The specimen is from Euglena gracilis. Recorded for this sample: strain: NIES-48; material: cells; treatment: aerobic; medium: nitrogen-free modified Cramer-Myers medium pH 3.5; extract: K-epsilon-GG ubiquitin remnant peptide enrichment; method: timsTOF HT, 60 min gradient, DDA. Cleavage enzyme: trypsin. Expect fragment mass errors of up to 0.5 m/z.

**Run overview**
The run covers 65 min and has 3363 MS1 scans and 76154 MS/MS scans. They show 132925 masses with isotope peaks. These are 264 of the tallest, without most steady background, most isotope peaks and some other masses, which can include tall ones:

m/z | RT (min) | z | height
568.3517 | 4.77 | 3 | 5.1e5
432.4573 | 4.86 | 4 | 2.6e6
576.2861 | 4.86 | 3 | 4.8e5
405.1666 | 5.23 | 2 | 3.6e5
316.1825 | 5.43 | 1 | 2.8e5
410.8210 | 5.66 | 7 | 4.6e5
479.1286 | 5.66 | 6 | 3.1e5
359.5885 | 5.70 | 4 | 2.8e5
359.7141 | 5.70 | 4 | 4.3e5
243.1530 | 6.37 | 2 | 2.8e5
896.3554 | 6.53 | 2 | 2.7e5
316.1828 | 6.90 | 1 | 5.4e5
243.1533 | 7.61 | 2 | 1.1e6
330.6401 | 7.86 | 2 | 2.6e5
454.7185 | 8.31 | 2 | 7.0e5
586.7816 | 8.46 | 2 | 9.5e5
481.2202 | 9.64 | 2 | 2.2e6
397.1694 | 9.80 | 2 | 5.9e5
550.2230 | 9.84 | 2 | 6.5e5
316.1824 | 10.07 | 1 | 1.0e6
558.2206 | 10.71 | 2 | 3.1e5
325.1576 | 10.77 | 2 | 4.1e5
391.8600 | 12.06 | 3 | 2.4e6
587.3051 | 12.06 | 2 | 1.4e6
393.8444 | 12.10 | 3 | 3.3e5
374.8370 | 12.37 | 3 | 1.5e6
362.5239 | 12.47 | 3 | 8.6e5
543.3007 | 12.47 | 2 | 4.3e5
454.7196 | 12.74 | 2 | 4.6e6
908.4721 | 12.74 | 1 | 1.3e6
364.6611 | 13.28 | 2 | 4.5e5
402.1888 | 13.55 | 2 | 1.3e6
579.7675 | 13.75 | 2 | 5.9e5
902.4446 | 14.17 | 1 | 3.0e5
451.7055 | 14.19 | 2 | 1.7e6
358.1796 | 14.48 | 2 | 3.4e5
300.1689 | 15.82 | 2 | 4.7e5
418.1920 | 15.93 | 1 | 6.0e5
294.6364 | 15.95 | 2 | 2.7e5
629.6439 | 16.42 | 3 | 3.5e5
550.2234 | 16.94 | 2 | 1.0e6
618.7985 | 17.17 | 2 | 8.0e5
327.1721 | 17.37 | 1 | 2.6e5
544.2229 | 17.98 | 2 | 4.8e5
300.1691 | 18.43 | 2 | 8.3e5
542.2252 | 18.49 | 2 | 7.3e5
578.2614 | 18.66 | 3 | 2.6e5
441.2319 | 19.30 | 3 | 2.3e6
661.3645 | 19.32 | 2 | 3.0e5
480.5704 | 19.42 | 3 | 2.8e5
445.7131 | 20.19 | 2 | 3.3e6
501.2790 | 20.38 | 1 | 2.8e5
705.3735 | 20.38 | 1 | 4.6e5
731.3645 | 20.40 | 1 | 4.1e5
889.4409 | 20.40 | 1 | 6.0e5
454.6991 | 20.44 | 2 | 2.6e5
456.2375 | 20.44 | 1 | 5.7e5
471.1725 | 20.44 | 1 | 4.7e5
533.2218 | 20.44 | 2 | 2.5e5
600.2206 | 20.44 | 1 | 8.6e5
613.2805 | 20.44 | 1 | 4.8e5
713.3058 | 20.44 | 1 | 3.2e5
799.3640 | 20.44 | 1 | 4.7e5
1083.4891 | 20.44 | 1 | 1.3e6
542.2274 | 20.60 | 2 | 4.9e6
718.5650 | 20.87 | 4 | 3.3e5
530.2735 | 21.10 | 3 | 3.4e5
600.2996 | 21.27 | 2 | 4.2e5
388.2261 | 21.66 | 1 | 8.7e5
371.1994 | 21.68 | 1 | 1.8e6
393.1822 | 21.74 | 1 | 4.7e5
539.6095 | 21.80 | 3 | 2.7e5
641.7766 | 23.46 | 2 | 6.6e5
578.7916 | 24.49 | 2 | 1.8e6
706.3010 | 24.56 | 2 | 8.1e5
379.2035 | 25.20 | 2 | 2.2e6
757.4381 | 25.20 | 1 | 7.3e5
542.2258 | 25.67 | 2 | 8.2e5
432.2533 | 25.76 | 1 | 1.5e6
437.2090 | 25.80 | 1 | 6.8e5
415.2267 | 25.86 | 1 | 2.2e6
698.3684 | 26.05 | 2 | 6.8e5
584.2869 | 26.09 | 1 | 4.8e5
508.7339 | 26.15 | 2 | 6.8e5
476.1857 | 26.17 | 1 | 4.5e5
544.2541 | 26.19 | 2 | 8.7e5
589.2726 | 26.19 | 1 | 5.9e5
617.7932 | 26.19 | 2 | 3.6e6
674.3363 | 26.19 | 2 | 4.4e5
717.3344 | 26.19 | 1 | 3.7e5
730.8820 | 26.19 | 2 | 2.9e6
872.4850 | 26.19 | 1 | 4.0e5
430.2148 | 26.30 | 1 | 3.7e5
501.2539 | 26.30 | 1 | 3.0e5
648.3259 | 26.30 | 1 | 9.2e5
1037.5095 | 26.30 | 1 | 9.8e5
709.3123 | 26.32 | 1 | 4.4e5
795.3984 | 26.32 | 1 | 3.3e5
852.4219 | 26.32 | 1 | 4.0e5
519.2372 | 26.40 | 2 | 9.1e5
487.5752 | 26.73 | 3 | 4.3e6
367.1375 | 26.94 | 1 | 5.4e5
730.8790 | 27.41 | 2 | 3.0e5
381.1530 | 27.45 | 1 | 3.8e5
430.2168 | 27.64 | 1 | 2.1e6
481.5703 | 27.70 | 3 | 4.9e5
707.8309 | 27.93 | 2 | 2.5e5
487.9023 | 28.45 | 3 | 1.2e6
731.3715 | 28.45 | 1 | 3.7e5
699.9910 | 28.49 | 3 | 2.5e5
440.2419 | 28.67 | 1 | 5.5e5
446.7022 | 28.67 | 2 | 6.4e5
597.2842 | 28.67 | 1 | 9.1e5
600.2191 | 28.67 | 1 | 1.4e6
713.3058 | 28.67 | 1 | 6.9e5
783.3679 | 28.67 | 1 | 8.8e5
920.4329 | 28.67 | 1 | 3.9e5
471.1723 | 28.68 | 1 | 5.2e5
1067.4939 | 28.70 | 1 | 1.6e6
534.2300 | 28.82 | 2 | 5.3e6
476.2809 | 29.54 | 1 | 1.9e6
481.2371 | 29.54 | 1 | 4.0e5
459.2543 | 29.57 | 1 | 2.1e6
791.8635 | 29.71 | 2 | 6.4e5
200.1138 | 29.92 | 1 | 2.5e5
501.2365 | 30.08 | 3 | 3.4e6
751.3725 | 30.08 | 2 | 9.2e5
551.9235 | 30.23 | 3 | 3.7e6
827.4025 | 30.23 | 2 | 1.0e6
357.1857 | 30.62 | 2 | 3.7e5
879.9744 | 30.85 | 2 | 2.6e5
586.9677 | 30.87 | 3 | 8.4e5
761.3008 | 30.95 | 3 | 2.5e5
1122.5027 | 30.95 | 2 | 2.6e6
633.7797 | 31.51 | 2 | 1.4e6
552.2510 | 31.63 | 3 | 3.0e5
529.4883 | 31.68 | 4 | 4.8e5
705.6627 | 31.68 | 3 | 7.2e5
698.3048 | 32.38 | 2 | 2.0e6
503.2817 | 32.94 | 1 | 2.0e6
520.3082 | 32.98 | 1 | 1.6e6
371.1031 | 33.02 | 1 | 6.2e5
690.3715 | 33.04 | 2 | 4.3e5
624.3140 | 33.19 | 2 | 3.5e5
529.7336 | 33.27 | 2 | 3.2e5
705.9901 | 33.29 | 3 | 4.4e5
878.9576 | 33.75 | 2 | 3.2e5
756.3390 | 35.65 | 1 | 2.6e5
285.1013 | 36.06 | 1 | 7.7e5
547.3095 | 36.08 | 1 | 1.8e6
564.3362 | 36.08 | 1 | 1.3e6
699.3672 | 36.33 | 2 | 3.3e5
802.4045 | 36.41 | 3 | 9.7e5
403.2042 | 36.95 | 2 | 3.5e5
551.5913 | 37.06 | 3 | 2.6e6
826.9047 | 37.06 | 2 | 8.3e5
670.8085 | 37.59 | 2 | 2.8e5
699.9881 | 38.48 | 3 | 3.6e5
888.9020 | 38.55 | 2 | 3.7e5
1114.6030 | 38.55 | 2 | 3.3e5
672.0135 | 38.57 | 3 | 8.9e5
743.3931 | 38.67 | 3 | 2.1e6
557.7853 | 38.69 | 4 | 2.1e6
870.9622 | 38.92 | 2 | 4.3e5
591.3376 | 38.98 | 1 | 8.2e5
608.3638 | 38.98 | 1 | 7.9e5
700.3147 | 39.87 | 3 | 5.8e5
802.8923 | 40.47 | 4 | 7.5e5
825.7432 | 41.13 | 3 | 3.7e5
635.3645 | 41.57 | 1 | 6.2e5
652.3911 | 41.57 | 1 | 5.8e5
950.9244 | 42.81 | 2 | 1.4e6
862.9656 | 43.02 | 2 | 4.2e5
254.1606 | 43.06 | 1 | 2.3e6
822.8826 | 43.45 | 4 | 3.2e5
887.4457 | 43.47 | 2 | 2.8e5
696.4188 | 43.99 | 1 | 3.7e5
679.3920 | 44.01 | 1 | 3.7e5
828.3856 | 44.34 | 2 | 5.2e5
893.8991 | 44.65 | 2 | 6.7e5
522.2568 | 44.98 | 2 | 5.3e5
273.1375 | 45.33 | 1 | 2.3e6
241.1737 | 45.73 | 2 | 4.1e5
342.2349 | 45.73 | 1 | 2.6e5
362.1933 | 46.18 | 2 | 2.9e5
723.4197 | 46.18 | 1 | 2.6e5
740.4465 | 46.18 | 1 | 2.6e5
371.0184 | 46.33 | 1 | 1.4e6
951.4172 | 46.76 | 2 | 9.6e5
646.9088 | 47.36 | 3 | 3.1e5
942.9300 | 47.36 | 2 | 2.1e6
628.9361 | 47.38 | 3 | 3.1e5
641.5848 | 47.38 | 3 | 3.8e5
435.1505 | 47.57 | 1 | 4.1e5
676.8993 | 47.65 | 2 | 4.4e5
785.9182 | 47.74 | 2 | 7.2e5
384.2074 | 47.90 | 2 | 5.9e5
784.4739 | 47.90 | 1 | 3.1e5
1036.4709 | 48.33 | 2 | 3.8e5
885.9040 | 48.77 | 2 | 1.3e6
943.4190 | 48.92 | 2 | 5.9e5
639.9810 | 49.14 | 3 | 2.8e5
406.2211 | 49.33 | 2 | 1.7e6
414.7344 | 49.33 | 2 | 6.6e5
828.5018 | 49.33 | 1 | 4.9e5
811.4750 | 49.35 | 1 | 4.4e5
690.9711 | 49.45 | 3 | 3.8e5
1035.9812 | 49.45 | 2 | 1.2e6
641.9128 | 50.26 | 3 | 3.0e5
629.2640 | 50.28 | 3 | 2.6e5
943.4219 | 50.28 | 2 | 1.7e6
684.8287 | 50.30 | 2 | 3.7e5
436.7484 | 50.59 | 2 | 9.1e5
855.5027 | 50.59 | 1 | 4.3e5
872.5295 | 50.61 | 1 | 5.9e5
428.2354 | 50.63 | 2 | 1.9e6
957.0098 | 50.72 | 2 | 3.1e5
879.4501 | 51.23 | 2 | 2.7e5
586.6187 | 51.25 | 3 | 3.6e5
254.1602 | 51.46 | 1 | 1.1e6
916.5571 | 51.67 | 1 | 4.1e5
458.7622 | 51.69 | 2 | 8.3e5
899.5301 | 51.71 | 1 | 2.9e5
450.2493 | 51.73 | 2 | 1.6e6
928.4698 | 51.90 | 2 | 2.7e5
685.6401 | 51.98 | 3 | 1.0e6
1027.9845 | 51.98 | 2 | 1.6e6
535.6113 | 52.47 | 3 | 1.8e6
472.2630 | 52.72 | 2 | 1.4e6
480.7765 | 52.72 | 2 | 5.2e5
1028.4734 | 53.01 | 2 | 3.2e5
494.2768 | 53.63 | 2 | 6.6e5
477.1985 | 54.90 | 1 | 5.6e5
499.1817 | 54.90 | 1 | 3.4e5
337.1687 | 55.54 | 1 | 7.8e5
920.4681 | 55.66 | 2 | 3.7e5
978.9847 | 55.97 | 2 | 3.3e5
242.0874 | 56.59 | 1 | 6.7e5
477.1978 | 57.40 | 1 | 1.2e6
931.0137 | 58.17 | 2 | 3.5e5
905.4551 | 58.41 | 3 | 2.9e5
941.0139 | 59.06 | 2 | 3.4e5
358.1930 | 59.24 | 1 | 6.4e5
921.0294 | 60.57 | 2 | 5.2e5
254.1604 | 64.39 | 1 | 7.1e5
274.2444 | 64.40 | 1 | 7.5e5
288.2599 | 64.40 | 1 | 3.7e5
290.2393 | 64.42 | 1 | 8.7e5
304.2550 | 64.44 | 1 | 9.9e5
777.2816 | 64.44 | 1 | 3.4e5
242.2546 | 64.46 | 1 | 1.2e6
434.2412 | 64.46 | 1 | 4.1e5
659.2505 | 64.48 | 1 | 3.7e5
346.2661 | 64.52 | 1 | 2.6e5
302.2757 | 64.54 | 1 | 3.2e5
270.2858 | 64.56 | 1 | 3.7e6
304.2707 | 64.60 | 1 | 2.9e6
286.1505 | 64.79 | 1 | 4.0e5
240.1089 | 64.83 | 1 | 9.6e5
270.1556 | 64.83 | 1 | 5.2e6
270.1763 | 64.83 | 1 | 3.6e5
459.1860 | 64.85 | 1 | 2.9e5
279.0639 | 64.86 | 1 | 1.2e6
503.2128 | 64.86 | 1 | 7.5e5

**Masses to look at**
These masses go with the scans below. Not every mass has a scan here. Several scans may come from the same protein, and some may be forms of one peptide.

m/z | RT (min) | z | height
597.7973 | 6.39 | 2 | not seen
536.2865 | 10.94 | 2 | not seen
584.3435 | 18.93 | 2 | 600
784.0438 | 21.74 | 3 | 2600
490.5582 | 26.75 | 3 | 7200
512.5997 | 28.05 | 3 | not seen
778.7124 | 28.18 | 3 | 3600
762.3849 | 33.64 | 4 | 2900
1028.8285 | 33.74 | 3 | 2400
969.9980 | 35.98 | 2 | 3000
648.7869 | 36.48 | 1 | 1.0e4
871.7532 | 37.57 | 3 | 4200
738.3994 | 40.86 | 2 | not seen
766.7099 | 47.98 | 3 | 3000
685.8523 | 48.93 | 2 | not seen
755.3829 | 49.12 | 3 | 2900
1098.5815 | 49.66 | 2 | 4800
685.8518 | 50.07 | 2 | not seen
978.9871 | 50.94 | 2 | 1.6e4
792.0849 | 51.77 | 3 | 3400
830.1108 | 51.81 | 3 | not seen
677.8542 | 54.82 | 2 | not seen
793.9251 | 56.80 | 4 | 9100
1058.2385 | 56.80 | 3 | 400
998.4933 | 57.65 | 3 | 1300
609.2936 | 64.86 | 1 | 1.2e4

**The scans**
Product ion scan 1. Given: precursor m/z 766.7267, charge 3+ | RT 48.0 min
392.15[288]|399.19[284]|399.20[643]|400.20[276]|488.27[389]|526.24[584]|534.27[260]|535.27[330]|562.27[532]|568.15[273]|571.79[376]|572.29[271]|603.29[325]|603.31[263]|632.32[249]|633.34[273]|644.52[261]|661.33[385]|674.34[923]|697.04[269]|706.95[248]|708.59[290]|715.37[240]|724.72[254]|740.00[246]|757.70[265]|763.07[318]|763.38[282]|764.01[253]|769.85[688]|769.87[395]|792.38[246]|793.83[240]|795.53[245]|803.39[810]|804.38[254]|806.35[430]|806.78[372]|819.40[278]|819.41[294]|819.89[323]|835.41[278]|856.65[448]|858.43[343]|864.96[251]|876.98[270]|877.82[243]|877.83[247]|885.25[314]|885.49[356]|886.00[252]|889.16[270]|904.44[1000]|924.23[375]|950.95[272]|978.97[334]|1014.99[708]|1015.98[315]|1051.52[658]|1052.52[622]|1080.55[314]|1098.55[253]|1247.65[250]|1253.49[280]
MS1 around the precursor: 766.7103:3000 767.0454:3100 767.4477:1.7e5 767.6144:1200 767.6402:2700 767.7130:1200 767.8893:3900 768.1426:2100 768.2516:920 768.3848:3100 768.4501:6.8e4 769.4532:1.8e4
Annotation:
399.20 b4
488.27 y3
526.24 y8^2+
534.27 a5
562.27 b5
603.29 y4
633.34 a6
661.33 b6
674.34 y5
769.85 y13^2+
803.39 y6
804.38 y6 M+1
819.89 y14^2+
904.44 y7
950.95 y16^2+
1014.99 y17^2+
1051.52 y8
1247.65 b12
Candidate peptides:
- LGVEYVVESTGLFTEADK(+114.04)AR, 0.99

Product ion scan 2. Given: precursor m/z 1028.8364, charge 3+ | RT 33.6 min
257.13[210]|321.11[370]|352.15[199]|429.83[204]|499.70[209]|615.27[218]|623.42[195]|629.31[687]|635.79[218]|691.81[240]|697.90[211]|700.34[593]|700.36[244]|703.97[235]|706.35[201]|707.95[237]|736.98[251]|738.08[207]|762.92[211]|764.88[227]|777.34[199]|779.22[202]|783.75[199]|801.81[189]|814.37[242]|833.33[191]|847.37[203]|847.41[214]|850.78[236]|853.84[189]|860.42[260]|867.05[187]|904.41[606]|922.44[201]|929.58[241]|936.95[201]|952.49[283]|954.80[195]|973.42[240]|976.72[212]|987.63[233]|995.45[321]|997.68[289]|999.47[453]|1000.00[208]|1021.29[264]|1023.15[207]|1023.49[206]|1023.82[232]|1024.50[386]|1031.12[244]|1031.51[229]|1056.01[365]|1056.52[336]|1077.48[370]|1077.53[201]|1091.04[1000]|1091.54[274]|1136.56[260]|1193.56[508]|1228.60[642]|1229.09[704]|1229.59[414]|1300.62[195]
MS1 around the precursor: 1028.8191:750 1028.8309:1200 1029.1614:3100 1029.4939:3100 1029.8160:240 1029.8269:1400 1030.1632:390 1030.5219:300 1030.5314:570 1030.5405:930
Annotation:
257.13 y2-18
629.31 y5
691.81 b14^2+
700.34 y6
847.41 y7
904.41 y8
973.42 y18^2+
999.47 b20^2+
1056.01 b21^2+
1091.04 b22^2+
1136.56 y22^2+
1193.56 b24^2+
1229.09 b25^2+
Candidate peptides:
- NK(+114.04)DGGAGVAGVVDQPLTSSELAGM(+15.99)APEQQK, 0.90

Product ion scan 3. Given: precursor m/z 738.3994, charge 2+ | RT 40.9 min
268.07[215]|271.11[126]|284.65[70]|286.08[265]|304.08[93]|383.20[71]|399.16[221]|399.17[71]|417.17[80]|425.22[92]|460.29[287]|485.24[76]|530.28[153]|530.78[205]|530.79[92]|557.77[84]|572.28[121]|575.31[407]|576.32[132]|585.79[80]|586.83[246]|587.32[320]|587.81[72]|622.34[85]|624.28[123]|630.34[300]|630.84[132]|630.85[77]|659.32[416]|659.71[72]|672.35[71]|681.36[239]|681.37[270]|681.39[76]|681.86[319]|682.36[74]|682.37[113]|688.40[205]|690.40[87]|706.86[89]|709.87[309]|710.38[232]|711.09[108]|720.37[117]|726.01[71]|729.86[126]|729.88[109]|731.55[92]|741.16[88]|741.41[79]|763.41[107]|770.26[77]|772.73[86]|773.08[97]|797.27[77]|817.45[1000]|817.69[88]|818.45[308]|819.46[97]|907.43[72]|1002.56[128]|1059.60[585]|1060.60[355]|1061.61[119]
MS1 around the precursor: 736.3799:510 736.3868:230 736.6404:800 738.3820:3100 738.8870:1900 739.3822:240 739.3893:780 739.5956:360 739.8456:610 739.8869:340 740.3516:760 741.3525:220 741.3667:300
Annotation:
286.08 b3-18
304.08 b3
399.16 b4-18
417.17 b4
460.29 y4
530.28 y8^2+
575.31 y5
576.32 y5 M+1
587.32 y9^2+
630.34 y10^2+
659.32 b5
688.40 y6
770.26 b6-18
817.45 y7
1059.60 y8
1060.60 y8 M+1
Candidate peptides:
- DTSIK(+114.04)EIDSLLK, 0.99

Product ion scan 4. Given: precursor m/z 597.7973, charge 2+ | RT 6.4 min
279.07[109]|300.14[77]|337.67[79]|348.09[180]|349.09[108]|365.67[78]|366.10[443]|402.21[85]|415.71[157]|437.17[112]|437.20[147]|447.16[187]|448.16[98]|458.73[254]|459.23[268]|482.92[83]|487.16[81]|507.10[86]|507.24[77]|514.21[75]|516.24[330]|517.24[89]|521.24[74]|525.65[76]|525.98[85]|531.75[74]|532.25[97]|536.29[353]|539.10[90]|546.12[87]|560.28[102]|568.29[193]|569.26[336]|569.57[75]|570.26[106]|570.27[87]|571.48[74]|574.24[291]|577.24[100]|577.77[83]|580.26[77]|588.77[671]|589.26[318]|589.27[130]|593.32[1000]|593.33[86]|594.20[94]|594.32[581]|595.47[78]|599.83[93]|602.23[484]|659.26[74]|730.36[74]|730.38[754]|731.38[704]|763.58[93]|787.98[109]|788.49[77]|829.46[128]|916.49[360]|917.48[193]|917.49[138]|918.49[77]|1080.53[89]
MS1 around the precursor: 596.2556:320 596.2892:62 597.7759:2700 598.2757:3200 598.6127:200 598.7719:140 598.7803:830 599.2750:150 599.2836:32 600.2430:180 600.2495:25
Annotation:
279.07 b2
348.09 b3-18
365.67 y5^2+
366.10 b3
437.20 a4
447.16 b4-18
458.73 y7^2+ or b8-18^2+
507.24 y8-18^2+
516.24 y8^2+
536.29 y3
574.24 a5
588.77 precursor-18^2+
593.32 y4
602.23 b5
659.26 b6
730.38 y5
829.46 y6
916.49 y7
917.48 y7 M+1
Candidate peptides:
- YDSVHGKFK(+114.04), 0.80
- YDSVHGK(+114.04)FK, 0.15
Too few site-determining ions to place the modification firmly.

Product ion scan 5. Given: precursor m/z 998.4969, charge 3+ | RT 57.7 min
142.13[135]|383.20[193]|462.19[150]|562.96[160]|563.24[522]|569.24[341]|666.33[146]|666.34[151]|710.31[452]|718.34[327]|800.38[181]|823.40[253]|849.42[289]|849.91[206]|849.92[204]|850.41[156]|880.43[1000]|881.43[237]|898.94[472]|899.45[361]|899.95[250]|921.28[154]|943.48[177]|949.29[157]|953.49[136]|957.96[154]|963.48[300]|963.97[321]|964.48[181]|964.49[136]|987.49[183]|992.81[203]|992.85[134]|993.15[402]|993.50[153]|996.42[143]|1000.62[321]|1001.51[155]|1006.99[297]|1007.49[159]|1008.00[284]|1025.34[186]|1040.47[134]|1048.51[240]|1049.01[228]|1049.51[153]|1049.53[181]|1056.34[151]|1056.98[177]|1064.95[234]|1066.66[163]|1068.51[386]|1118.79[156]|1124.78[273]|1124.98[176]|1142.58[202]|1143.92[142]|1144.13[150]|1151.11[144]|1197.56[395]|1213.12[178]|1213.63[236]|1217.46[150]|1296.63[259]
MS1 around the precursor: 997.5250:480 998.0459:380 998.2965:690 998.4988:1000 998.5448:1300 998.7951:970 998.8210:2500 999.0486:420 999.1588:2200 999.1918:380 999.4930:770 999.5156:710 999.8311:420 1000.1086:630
Annotation:
462.19 y4
563.24 y5
569.24 b5
666.34 b6
710.31 y6
718.34 b13^2+
800.38 b14^2+
823.40 y7
849.42 b15^2+
880.43 y8
898.94 b16^2+
963.97 b17^2+
992.81 precursor-18^3+
1006.99 b18^2+
1048.51 b19-18^2+
1068.51 y10
1142.58 b21^2+
1197.56 y11
1213.12 y22^2+
1296.63 y12
Candidate peptides:
- NPEDLPWGKLGVEYVVESTGLFTEADK, 0.99

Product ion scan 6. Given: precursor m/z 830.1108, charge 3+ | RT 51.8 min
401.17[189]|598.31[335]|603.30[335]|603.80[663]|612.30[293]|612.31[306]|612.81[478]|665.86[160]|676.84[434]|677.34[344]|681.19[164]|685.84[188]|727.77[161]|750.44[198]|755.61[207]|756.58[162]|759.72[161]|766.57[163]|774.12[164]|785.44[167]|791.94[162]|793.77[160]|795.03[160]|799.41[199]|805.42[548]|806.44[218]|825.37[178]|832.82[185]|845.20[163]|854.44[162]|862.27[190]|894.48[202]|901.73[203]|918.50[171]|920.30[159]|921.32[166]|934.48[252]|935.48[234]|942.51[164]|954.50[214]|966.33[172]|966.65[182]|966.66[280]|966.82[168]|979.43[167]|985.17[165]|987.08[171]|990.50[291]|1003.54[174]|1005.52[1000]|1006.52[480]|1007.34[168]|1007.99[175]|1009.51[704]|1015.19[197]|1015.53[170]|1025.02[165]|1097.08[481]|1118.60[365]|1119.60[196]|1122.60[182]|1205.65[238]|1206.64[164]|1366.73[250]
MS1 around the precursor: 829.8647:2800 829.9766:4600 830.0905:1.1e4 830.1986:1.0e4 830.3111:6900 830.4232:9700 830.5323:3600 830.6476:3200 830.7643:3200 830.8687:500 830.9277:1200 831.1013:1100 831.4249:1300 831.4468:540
Annotation:
598.31 y15^3+
603.30 b12-18^2+
612.81 b12^2+
676.84 b13-18^2+
685.84 b13^2+
805.42 y6
806.44 y6 M+1
894.48 b9
934.48 y7
954.50 b17-18^2+
990.50 y17^2+
1005.52 y8
1006.52 y8 M+1
1009.51 b10
1118.60 y9
1119.60 y9 M+1
1122.60 b11
1205.65 b12-18
1206.64 b12-18 M+1
1366.73 y11
Candidate peptides:
- VPTPDVSVVDLTFLAEK(+114.04)DTSIK, 0.90

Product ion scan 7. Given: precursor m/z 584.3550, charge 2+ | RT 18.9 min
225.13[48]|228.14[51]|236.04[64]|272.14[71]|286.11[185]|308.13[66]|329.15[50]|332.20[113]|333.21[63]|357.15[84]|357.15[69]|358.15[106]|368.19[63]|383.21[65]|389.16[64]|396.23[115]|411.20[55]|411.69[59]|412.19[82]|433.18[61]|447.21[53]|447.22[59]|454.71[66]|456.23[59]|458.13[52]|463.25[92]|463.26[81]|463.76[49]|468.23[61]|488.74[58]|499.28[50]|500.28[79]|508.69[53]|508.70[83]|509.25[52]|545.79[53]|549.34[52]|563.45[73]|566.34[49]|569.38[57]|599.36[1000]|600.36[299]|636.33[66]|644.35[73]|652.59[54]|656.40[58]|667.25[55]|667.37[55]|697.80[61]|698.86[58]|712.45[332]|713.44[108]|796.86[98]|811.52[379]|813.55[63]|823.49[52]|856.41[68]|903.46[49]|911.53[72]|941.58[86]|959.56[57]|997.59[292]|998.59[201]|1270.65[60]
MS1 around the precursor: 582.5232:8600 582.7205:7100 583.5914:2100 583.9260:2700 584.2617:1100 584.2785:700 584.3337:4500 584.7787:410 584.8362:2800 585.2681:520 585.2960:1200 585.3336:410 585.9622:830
Annotation:
228.14 b3
329.15 a4
332.20 y3
357.15 b4
456.23 b5
499.28 y10^2+
569.38 b6
599.36 y6
600.36 y6 M+1
712.45 y7
713.44 y7 M+1
811.52 y8
997.59 y10
998.59 y10 M+1
Candidate peptides:
- AVGEVLPAVKGK, 0.99

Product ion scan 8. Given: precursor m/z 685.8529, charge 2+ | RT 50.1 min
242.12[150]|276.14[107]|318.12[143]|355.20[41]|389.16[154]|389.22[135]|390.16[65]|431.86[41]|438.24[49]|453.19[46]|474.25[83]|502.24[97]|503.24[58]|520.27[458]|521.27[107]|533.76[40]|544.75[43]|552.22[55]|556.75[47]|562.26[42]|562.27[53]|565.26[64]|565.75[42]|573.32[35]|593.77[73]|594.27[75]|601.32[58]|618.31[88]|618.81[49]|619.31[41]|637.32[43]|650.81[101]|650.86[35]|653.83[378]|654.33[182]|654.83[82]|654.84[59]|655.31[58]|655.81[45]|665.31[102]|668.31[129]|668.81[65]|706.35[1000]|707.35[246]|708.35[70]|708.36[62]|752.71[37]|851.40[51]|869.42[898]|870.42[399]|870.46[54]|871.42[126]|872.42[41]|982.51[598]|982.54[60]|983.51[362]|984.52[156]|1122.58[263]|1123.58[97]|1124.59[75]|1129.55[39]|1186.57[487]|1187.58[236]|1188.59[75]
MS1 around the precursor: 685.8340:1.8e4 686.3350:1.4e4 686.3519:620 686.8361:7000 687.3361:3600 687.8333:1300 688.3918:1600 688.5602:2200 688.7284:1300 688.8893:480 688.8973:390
Annotation:
242.12 b3
276.14 y2
389.16 b4 or y3
474.25 a5
502.24 b5
520.27 y4
521.27 y4 M+1
565.26 y8^2+
593.77 y9^2+
637.32 a6
650.81 y10^2+
665.31 b6
706.35 y5
707.35 y5 M+1
869.42 y6
870.42 y6 M+1
982.51 y7
1129.55 y8
1186.57 y9
1187.58 y9 M+1
Candidate peptides:
- AIGM(+15.99)LYWMLTR, 0.99

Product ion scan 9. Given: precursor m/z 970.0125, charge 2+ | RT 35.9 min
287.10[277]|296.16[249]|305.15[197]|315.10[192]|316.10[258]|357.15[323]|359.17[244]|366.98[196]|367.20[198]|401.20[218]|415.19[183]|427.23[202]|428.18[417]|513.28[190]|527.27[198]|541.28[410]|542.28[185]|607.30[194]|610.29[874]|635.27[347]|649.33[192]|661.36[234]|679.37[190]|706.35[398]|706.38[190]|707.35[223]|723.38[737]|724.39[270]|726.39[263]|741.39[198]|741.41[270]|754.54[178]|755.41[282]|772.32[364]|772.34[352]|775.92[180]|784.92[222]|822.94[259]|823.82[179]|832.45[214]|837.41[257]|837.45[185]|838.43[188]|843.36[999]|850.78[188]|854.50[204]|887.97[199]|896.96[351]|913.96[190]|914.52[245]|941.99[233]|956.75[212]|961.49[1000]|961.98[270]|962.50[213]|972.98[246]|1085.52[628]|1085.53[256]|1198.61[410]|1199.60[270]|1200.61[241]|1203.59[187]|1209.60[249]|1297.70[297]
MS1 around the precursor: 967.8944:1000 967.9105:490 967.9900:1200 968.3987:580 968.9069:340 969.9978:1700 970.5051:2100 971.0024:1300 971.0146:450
Annotation:
357.15 b3
428.18 b4
513.28 a5
541.28 b5
542.28 b5 M+1
635.27 y6
649.33 y11^2+
723.38 b7-18
741.41 b7
772.32 y7
837.41 b8-17
843.36 y8
854.50 b8
896.96 b16^2+
1085.52 y9
1198.61 y10
1199.60 y10 M+1
1297.70 y11
Candidate peptides:
- INEALTVLK(+114.04)AHEGSLTE, 0.99

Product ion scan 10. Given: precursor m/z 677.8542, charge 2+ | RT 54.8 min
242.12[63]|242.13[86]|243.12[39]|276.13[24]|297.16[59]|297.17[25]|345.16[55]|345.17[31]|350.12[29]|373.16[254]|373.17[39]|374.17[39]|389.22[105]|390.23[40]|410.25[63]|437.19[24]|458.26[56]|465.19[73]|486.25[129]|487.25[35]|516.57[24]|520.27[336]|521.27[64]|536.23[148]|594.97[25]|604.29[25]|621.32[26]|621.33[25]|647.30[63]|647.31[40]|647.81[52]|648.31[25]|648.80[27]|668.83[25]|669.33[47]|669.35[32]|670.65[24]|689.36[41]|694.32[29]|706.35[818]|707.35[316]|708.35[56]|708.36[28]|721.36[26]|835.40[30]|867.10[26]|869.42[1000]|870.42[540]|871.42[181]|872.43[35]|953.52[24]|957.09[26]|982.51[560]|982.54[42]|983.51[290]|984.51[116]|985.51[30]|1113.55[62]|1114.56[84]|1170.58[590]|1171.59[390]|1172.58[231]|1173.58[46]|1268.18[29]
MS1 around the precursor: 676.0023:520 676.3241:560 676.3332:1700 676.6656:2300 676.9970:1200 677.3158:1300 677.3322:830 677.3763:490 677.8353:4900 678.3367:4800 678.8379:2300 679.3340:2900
Against scan 8, the neutral mass is about 16.00 Da lighter. Recurring here: scan 8's b3, y2, y4, y5, y6 and y7. Moved by the same mass: that scan's b5 to 486.25, y8 to 1113.55, y9 to 1170.58.
Annotation:
242.13 b3
276.13 y2
345.16 a4
373.16 b4
389.22 y3
458.26 a5
486.25 b5
487.25 b5 M+1
520.27 y4
521.27 y4 M+1
621.32 a6
668.83 precursor-18^2+
689.36 y5-17
706.35 y5
707.35 y5 M+1
835.40 b7
869.42 y6
870.42 y6 M+1
982.51 y7
1113.55 y8
1170.58 y9
1171.59 y9 M+1
Candidate peptides:
- AIGMLYWMLTR, 0.99

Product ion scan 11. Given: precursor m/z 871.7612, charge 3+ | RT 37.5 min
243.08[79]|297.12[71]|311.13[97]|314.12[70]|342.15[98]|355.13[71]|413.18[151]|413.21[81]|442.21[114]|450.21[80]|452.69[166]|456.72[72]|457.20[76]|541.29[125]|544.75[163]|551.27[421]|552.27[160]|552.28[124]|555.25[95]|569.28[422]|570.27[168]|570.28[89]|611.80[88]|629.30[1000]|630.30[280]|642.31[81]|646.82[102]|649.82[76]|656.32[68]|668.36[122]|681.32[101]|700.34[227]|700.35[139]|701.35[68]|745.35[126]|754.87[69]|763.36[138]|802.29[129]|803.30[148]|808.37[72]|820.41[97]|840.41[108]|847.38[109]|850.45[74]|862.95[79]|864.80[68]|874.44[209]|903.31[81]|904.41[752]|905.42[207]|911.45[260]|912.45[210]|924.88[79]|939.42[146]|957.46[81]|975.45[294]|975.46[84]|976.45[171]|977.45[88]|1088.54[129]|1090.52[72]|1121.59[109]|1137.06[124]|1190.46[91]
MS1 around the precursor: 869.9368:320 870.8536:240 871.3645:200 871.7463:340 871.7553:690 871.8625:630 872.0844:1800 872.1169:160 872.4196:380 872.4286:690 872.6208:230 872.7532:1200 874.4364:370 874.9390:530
Relative to scan 2, the neutral mass is about 471.23 Da lighter. Recurring here: scan 2's y5, y6, y7 and y8. Moved by the same mass, divided by the ion's charge: scan 2's b21^2+ to 820.41 (b18^2+ here).
Annotation:
243.08 b4
314.12 a5
342.15 b5
413.18 b6
442.21 a7
452.69 y8^2+
541.29 a8
544.75 y10^2+
551.27 b8-18
552.27 b8-18 M+1
569.28 b8
570.27 b8 M+1
611.80 b14^2+
629.30 y5
630.30 y5 M+1
668.36 b9
700.34 y6
763.36 b17^2+
803.30 y15^2+
820.41 b18^2+
847.38 y7
904.41 y8
905.42 y8 M+1
911.45 b11
957.46 b21^2+ or y9-18
975.45 y9
1088.54 y10
1121.59 b13
1137.06 y22^2+
Candidate peptides:
- GGAGVAGVVDQPLTSSELAGM(+15.99)APEQQK, 0.99

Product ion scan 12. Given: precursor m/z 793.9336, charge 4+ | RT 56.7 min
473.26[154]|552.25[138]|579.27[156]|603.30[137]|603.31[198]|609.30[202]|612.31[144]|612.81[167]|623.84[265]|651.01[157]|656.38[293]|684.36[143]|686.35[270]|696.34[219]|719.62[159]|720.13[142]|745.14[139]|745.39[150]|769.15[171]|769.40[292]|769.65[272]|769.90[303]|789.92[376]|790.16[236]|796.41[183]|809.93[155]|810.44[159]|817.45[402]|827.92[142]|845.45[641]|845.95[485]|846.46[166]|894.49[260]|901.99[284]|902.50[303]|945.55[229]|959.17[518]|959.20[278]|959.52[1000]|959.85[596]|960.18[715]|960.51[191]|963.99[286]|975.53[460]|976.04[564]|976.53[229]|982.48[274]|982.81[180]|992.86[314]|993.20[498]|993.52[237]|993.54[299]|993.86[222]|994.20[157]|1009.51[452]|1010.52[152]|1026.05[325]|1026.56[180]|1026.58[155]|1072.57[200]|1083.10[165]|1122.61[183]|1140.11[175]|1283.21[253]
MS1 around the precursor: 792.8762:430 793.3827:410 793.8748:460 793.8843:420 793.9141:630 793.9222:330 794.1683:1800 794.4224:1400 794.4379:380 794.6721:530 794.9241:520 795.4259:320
Against scan 6, this peptide measures about 684.39 Da heavier. Shared peaks include scan 6's b9, b10 and b11.
Annotation:
609.30 b6
696.34 b7
769.15 b15-18^2+
810.44 y14^2+
817.45 y7
845.45 y15^2+
894.49 b9
902.50 y16^2+
945.55 y8
959.52 y26^3+
963.99 b18^2+
976.04 y17^2+
993.20 y27^3+
1009.51 b10
1010.52 b10 M+1
1026.05 y18^2+
1083.10 y19^2+
1122.61 b11
1140.11 y20^2+
Candidate peptides:
- VPTPDVSVVDLTFLAEKDTSIKEIDSLLK, 0.99

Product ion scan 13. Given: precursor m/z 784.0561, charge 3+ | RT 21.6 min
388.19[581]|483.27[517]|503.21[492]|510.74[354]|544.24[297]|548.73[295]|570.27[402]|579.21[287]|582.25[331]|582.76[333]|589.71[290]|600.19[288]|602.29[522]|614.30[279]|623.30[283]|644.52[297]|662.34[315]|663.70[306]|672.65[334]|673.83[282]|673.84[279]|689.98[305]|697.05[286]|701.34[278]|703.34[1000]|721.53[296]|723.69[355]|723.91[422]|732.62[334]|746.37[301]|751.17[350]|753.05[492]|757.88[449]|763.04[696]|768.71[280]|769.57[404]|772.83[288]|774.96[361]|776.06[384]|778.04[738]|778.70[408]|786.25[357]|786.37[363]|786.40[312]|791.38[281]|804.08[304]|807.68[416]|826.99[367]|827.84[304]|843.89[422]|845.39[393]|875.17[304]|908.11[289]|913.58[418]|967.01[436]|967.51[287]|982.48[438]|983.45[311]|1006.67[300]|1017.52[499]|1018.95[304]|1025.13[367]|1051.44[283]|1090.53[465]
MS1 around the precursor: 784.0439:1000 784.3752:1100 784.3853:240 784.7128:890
Annotation:
388.19 y4
503.21 y5
544.24 b10-18^2+ or b14-18^3+
602.29 y6
614.30 y11-18^2+
623.30 y11^2+
703.34 y7
791.38 y14^2+
875.17 b15^2+
1017.52 y18^2+
1090.53 y19^2+
Candidate peptides:
- GLM(+15.99)TTIHAYTATQK(+114.04)TVDGPSK, 0.90

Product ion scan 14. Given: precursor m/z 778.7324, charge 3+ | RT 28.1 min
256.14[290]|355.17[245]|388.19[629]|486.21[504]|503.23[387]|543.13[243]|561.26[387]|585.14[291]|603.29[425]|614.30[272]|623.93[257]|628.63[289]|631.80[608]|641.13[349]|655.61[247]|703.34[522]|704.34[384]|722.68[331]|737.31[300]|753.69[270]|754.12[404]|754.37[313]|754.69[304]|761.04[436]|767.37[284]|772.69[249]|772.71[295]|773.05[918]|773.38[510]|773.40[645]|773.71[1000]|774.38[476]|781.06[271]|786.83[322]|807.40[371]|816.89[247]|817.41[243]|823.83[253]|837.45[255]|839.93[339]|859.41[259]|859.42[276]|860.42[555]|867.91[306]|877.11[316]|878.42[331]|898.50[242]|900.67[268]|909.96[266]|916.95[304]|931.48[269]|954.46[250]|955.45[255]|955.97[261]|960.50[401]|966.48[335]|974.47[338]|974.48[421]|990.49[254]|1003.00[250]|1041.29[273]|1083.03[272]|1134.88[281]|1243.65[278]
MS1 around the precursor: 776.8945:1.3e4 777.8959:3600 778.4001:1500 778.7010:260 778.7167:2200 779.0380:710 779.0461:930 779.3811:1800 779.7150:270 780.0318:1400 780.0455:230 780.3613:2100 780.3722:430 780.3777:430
Against scan 13, the neutral mass is about 15.97 Da lighter. The peaks in common include that scan's y4, y5 and y7. Moved by the same mass, divided by the ion's charge: that scan's y19^2+ to 1083.03.
Annotation:
388.19 y4
503.23 y5
614.30 y11-18^2+
631.80 b12^2+
703.34 y7
754.37 b7
773.05 precursor-18^3+
807.40 b8-18 or b14-18^2+
816.89 b14^2+
859.42 y15^2+
916.95 b16^2+
966.48 y17^2+
974.48 b17^2+
1083.03 y19^2+
1243.65 b12-18
Candidate peptides:
- GLMTTIHAYTATQK(+114.04)TVDGPSK, 0.90

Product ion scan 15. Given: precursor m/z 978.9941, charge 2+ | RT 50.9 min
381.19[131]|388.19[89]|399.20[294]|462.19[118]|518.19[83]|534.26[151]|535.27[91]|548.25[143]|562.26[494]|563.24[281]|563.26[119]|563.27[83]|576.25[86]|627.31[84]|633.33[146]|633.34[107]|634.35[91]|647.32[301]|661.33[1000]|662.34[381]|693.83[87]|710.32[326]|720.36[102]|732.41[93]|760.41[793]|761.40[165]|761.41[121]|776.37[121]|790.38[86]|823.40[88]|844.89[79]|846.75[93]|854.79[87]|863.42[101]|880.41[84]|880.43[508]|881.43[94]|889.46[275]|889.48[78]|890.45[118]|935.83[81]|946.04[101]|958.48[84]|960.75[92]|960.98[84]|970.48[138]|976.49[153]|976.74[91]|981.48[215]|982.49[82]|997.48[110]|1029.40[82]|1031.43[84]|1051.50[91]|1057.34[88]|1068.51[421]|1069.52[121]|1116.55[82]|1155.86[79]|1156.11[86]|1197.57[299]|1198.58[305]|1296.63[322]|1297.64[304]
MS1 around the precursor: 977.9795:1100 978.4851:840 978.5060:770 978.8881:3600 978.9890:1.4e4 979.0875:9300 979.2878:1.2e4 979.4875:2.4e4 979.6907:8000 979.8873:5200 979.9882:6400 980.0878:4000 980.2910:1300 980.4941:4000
Against scan 5, this peptide measures about 1036.50 Da lighter. The peaks in common include scan 5's y4, y5, y6, y7, y8, y10, y11 and y12.
Annotation:
381.19 b4-18
399.20 b4
462.19 y4
534.26 a5
562.26 b5
563.24 y5
633.33 a6
661.33 b6
662.34 b6 M+1
710.32 y6
732.41 a7
760.41 b7
761.40 b7 M+1
823.40 y7
844.89 y15^2+
863.42 y8-17
880.43 y8
881.43 y8 M+1
889.46 b8
958.48 b9-18
976.49 b9
981.48 y9
982.49 y9 M+1
1051.50 y10-17
1068.51 y10
1069.52 y10 M+1
1116.55 b11-18
1197.57 y11
1296.63 y12
1297.64 y12 M+1
Candidate peptides:
- LGVEYVVESTGLFTEADK, 0.99

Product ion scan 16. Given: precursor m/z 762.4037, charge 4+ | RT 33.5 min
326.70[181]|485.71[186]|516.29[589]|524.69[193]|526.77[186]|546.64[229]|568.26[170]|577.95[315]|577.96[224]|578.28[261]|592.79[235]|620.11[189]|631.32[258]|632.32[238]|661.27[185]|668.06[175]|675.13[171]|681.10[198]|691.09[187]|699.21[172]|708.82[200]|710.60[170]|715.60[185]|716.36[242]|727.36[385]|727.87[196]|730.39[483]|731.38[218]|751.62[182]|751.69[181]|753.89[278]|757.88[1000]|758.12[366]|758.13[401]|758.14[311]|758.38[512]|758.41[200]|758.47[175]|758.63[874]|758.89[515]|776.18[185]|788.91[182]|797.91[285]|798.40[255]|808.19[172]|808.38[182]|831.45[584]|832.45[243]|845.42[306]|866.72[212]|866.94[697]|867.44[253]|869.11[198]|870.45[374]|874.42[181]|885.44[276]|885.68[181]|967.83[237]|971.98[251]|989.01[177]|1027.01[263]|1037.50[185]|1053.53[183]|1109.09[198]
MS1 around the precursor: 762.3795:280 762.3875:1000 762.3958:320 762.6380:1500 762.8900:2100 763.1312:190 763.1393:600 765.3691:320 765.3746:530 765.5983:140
Annotation:
516.29 y5
577.95 y16^3+
631.32 y6
699.21 b7
727.36 b14^2+
730.39 y7
731.38 y7 M+1
757.88 precursor-18^4+
797.91 y15^2+
831.45 y8
832.45 y8 M+1
866.94 y16^2+
Candidate peptides:
- EGVGVEKGLMTTIHAYTATQKTVDGPSKK, 0.90

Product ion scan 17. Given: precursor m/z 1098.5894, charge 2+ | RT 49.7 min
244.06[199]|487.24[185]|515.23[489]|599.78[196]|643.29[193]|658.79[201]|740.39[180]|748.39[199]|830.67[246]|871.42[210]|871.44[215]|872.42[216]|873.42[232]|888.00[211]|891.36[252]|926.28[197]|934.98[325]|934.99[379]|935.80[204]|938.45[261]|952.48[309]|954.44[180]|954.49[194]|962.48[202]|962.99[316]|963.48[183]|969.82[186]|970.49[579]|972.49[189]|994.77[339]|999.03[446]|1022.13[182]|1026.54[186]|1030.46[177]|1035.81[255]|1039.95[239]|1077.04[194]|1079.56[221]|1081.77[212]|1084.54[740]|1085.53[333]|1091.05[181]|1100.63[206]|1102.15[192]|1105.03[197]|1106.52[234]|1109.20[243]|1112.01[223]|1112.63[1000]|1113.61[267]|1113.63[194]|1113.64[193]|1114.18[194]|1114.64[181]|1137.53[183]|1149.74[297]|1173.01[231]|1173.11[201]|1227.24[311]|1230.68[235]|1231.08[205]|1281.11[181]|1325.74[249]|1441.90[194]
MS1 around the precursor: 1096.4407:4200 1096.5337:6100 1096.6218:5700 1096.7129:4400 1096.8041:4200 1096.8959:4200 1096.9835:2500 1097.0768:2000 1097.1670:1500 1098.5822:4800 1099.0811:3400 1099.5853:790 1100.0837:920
Annotation:
244.06 a3
487.24 a5
515.23 b5
643.29 b6
748.39 y8
871.44 b8
934.99 y18^2+
952.48 b9-18
962.99 y19^2+
970.49 b9
999.03 y20^2+
1084.54 b10
1085.53 b10 M+1
1112.63 y12
1113.61 y12 M+1
1325.74 y14
Candidate peptides:
- SLAGWQLDVNPGPIAGSSLVSK, 0.90

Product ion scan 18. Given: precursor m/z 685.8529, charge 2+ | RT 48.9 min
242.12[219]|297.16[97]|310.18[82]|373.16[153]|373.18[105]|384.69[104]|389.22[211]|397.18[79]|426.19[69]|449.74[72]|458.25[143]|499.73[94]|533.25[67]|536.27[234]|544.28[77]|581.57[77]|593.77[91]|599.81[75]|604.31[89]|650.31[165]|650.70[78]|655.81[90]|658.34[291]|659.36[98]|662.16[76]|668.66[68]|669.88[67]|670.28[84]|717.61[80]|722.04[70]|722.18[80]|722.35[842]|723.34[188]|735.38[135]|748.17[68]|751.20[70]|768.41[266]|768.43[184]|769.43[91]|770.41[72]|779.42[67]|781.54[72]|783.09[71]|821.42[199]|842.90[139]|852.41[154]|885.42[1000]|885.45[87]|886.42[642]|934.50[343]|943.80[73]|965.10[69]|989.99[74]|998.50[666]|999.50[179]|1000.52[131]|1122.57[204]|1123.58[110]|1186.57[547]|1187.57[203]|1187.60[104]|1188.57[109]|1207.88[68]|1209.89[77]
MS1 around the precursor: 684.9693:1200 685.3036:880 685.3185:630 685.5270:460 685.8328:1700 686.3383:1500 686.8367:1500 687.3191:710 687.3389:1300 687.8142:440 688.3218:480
Same precursor as scan 8. A modification may sit on another residue here, which would move the fragments between the two sites. Shared peaks include scan 8's b3, y9 and y9^2+.
Annotation:
242.12 b3
373.16 b4
389.22 y3
458.25 a5
499.73 y7^2+
536.27 y4
593.77 y9^2+
650.31 y10^2+
722.35 y5
723.34 y5 M+1
885.42 y6
998.50 y7
999.50 y7 M+1
1186.57 y9
1187.57 y9 M+1
Candidate peptides:
- AIGMLYWM(+15.99)LTR, 0.99

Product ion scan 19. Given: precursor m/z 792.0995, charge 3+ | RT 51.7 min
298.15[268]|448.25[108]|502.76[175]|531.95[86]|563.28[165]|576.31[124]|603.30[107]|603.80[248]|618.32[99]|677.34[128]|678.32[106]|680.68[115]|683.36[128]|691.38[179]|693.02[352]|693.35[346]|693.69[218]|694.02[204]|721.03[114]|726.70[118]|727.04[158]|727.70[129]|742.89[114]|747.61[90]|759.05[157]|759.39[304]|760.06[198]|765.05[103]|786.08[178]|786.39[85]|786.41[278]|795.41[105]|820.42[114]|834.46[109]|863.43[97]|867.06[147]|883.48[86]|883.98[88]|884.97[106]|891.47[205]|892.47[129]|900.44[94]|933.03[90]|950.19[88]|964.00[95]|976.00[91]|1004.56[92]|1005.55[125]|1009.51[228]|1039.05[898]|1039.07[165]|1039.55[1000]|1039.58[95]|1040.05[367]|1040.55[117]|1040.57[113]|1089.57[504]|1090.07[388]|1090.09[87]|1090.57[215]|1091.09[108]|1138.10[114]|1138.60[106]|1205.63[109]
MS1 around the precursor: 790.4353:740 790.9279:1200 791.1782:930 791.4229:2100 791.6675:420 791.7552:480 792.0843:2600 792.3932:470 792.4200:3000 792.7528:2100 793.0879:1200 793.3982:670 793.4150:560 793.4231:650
Against scan 6, this peptide measures about 114.03 Da lighter. The peaks in common include that scan's b10. Moved by the same mass, divided by the ion's charge: scan 6's y6 to 691.38, y7 to 820.42, y8 to 891.47, y9 to 1004.56, y17^2+ to 933.03.
Annotation:
298.15 b3
448.25 y4
502.76 y9^2+
563.28 y5
576.31 y10^2+
603.30 b12-18^2+
683.36 y12^2+
691.38 y6
693.02 y19^3+
742.89 b14^2+
759.39 y21^3+
786.41 precursor-18^3+
795.41 b8
820.42 y7
883.98 y16^2+
891.47 y8
892.47 y8 M+1
933.03 y17^2+
964.00 b18^2+
1004.56 y9
1005.55 b19-18^2+
1009.51 b10
1039.55 y19^2+
1089.57 y20^2+
1138.10 y21^2+
1205.63 b12-18
Candidate peptides:
- VPTPDVSVVDLTFLAEKDTSIK, 0.99

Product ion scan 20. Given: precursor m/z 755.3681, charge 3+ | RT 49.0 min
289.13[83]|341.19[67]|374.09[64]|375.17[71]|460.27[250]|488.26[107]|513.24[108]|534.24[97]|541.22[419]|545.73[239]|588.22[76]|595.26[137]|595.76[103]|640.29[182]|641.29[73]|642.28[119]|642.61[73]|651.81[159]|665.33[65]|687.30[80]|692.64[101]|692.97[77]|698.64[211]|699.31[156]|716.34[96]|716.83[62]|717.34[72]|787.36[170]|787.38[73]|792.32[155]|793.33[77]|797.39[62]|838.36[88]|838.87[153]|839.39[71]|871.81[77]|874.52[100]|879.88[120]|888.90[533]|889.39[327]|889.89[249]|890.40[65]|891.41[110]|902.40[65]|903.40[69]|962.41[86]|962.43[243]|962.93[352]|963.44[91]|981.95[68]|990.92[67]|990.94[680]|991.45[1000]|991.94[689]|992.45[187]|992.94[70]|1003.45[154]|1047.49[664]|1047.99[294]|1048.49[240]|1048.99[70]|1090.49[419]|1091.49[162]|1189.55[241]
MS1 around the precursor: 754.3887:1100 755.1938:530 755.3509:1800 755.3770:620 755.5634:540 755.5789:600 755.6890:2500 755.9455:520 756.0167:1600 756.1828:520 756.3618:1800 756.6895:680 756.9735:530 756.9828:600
Annotation:
289.13 y2
341.19 b4
460.27 a5
488.26 b5
541.22 y4
545.73 y9^2+
595.26 y10^2+
640.29 y5
641.29 y5 M+1
642.28 y16^3+
651.81 y11^2+
716.34 y12^2+
787.36 y6
838.87 y14^2+
879.88 y15-18^2+
888.90 y15^2+
902.40 y7
962.93 y16^2+
981.95 y17-18^2+
991.45 y17^2+
1003.45 y8
1047.49 y18^2+
1090.49 y9
1091.49 y9 M+1
1189.55 y10
Candidate peptides:
- GILGFTDEELVSTDFVHDNR, 0.99

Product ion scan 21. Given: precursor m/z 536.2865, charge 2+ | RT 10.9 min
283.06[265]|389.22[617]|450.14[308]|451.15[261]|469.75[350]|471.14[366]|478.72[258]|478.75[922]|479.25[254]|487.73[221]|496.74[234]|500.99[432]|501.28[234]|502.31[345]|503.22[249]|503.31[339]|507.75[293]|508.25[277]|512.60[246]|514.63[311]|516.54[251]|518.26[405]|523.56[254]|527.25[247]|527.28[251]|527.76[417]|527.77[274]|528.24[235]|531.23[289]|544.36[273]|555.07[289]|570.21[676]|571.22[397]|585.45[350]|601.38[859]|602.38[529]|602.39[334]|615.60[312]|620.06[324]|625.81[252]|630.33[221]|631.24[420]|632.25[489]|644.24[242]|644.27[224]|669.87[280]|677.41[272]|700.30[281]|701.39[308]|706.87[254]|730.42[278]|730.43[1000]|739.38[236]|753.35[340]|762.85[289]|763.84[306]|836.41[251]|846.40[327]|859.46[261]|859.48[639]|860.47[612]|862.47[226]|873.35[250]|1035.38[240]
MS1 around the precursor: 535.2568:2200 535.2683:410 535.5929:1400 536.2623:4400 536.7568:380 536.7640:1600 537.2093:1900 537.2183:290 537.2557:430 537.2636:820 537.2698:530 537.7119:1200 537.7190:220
Annotation:
389.22 y2
471.14 b4
478.75 y7^2+
502.31 y3
527.28 precursor-18^2+
570.21 b5
601.38 y4
730.43 y5
859.48 y6
Candidate peptides:
- DPEEVLK(+114.04)K, 0.75
- DPEEVLKK(+114.04), 0.25
Too few site-determining ions to place the modification firmly.

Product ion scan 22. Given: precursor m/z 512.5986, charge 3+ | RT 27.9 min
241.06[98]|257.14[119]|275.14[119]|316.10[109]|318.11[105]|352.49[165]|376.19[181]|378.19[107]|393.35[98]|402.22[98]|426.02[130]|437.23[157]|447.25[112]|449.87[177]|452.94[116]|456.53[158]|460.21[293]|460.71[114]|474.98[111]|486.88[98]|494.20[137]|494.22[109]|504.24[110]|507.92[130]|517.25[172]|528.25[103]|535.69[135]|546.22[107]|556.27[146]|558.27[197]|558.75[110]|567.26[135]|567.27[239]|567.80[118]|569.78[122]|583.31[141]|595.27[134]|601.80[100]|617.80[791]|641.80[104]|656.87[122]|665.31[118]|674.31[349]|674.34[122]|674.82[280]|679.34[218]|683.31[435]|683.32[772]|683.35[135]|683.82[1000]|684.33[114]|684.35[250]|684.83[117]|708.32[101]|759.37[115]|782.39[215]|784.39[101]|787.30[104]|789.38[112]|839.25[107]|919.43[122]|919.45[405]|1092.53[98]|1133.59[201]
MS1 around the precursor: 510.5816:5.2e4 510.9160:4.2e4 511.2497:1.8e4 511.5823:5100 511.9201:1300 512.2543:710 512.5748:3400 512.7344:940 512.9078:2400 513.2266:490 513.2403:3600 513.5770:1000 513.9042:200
Against scan 14, this peptide measures about 798.40 Da lighter. Shifted by that mass, divided by the ion's charge: scan 14's y15^2+ to 460.21 (y8^2+ here), y17^2+ to 567.27 (y10^2+ here), y19^2+ to 683.82 (y12^2+ here).
Annotation:
257.14 y2-18
275.14 y2
376.19 y3
447.25 y4
460.21 y8^2+
504.24 b5
517.25 y9^2+
567.27 y10^2+
617.80 y11^2+
674.31 y12-18^2+
683.82 y12^2+
782.39 y7
919.45 y8
1133.59 y10
Candidate peptides:
- GLMTTIHAYTATQK, 0.99

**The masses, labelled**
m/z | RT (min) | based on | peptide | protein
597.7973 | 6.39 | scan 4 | YDSVHGKFK(+114.04) (site uncertain) | gapC
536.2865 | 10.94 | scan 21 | DPEEVLK(+114.04)K (site uncertain) | Small ribosomal subunit protein uS2 (A0A7L5NSZ5)
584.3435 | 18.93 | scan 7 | AVGEVLPAVKGK | gapC
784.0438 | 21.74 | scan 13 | GLM(+15.99)TTIHAYTATQK(+114.04)TVDGPSK | gapC
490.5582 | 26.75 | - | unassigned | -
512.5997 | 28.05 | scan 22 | GLMTTIHAYTATQK | gapC
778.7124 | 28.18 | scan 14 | GLMTTIHAYTATQK(+114.04)TVDGPSK | gapC
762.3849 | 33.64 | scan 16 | EGVGVEKGLMTTIHAYTATQKTVDGPSKK | gapC
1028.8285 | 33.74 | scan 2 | NK(+114.04)DGGAGVAGVVDQPLTSSELAGM(+15.99)APEQQK | PABP1D
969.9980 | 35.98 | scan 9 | INEALTVLK(+114.04)AHEGSLTE | PABP1D
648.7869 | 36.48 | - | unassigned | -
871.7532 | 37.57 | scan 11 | GGAGVAGVVDQPLTSSELAGM(+15.99)APEQQK | PABP1D
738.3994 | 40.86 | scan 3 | DTSIK(+114.04)EIDSLLK | gapC
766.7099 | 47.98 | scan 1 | LGVEYVVESTGLFTEADK(+114.04)AR | gapC
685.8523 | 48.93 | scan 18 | AIGMLYWM(+15.99)LTR | Small ribosomal subunit protein uS2 (A0A7L5NSZ5)
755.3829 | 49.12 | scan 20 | GILGFTDEELVSTDFVHDNR | gapC
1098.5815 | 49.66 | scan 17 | SLAGWQLDVNPGPIAGSSLVSK | 60S large subunit ribosomal protein eL14 (A0A7L5NVK4)
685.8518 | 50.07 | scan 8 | AIGM(+15.99)LYWMLTR | Small ribosomal subunit protein uS2 (A0A7L5NSZ5)
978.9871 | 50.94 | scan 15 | LGVEYVVESTGLFTEADK | gapC
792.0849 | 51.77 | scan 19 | VPTPDVSVVDLTFLAEKDTSIK | gapC
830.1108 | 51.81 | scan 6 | VPTPDVSVVDLTFLAEK(+114.04)DTSIK | gapC
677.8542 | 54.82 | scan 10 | AIGMLYWMLTR | Small ribosomal subunit protein uS2 (A0A7L5NSZ5)
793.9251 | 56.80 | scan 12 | VPTPDVSVVDLTFLAEKDTSIKEIDSLLK | gapC
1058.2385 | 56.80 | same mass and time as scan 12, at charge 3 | VPTPDVSVVDLTFLAEKDTSIKEIDSLLK | gapC
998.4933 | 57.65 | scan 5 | NPEDLPWGKLGVEYVVESTGLFTEADK | gapC
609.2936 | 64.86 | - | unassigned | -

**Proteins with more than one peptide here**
- Scans 1, 3, 4, 5, 6, 7, 12, 13, 14, 15, 16, 19, 20 and 22: 12 peptides of Glyceraldehyde-3-phosphate dehydrogenase (gapC, Q43311, Euglena gracilis). These scans cover residues 53-61, 94-122, 181-209, 231-242, 250-278 and 287-306 of its 353 residues.
- Scans 2, 9 and 11: 3 peptides of Polyadenylate-binding protein (PABP1D, A0AA51UD16, Euglena gracilis). These scans cover residues 522-551 and 599-615 of its 615 residues.
- Scans 8, 10, 18 and 21: 2 peptides of Small ribosomal subunit protein uS2 (A0A7L5NSZ5, Euglena gracilis). These scans cover residues 170-180 and 206-213 of its 261 residues.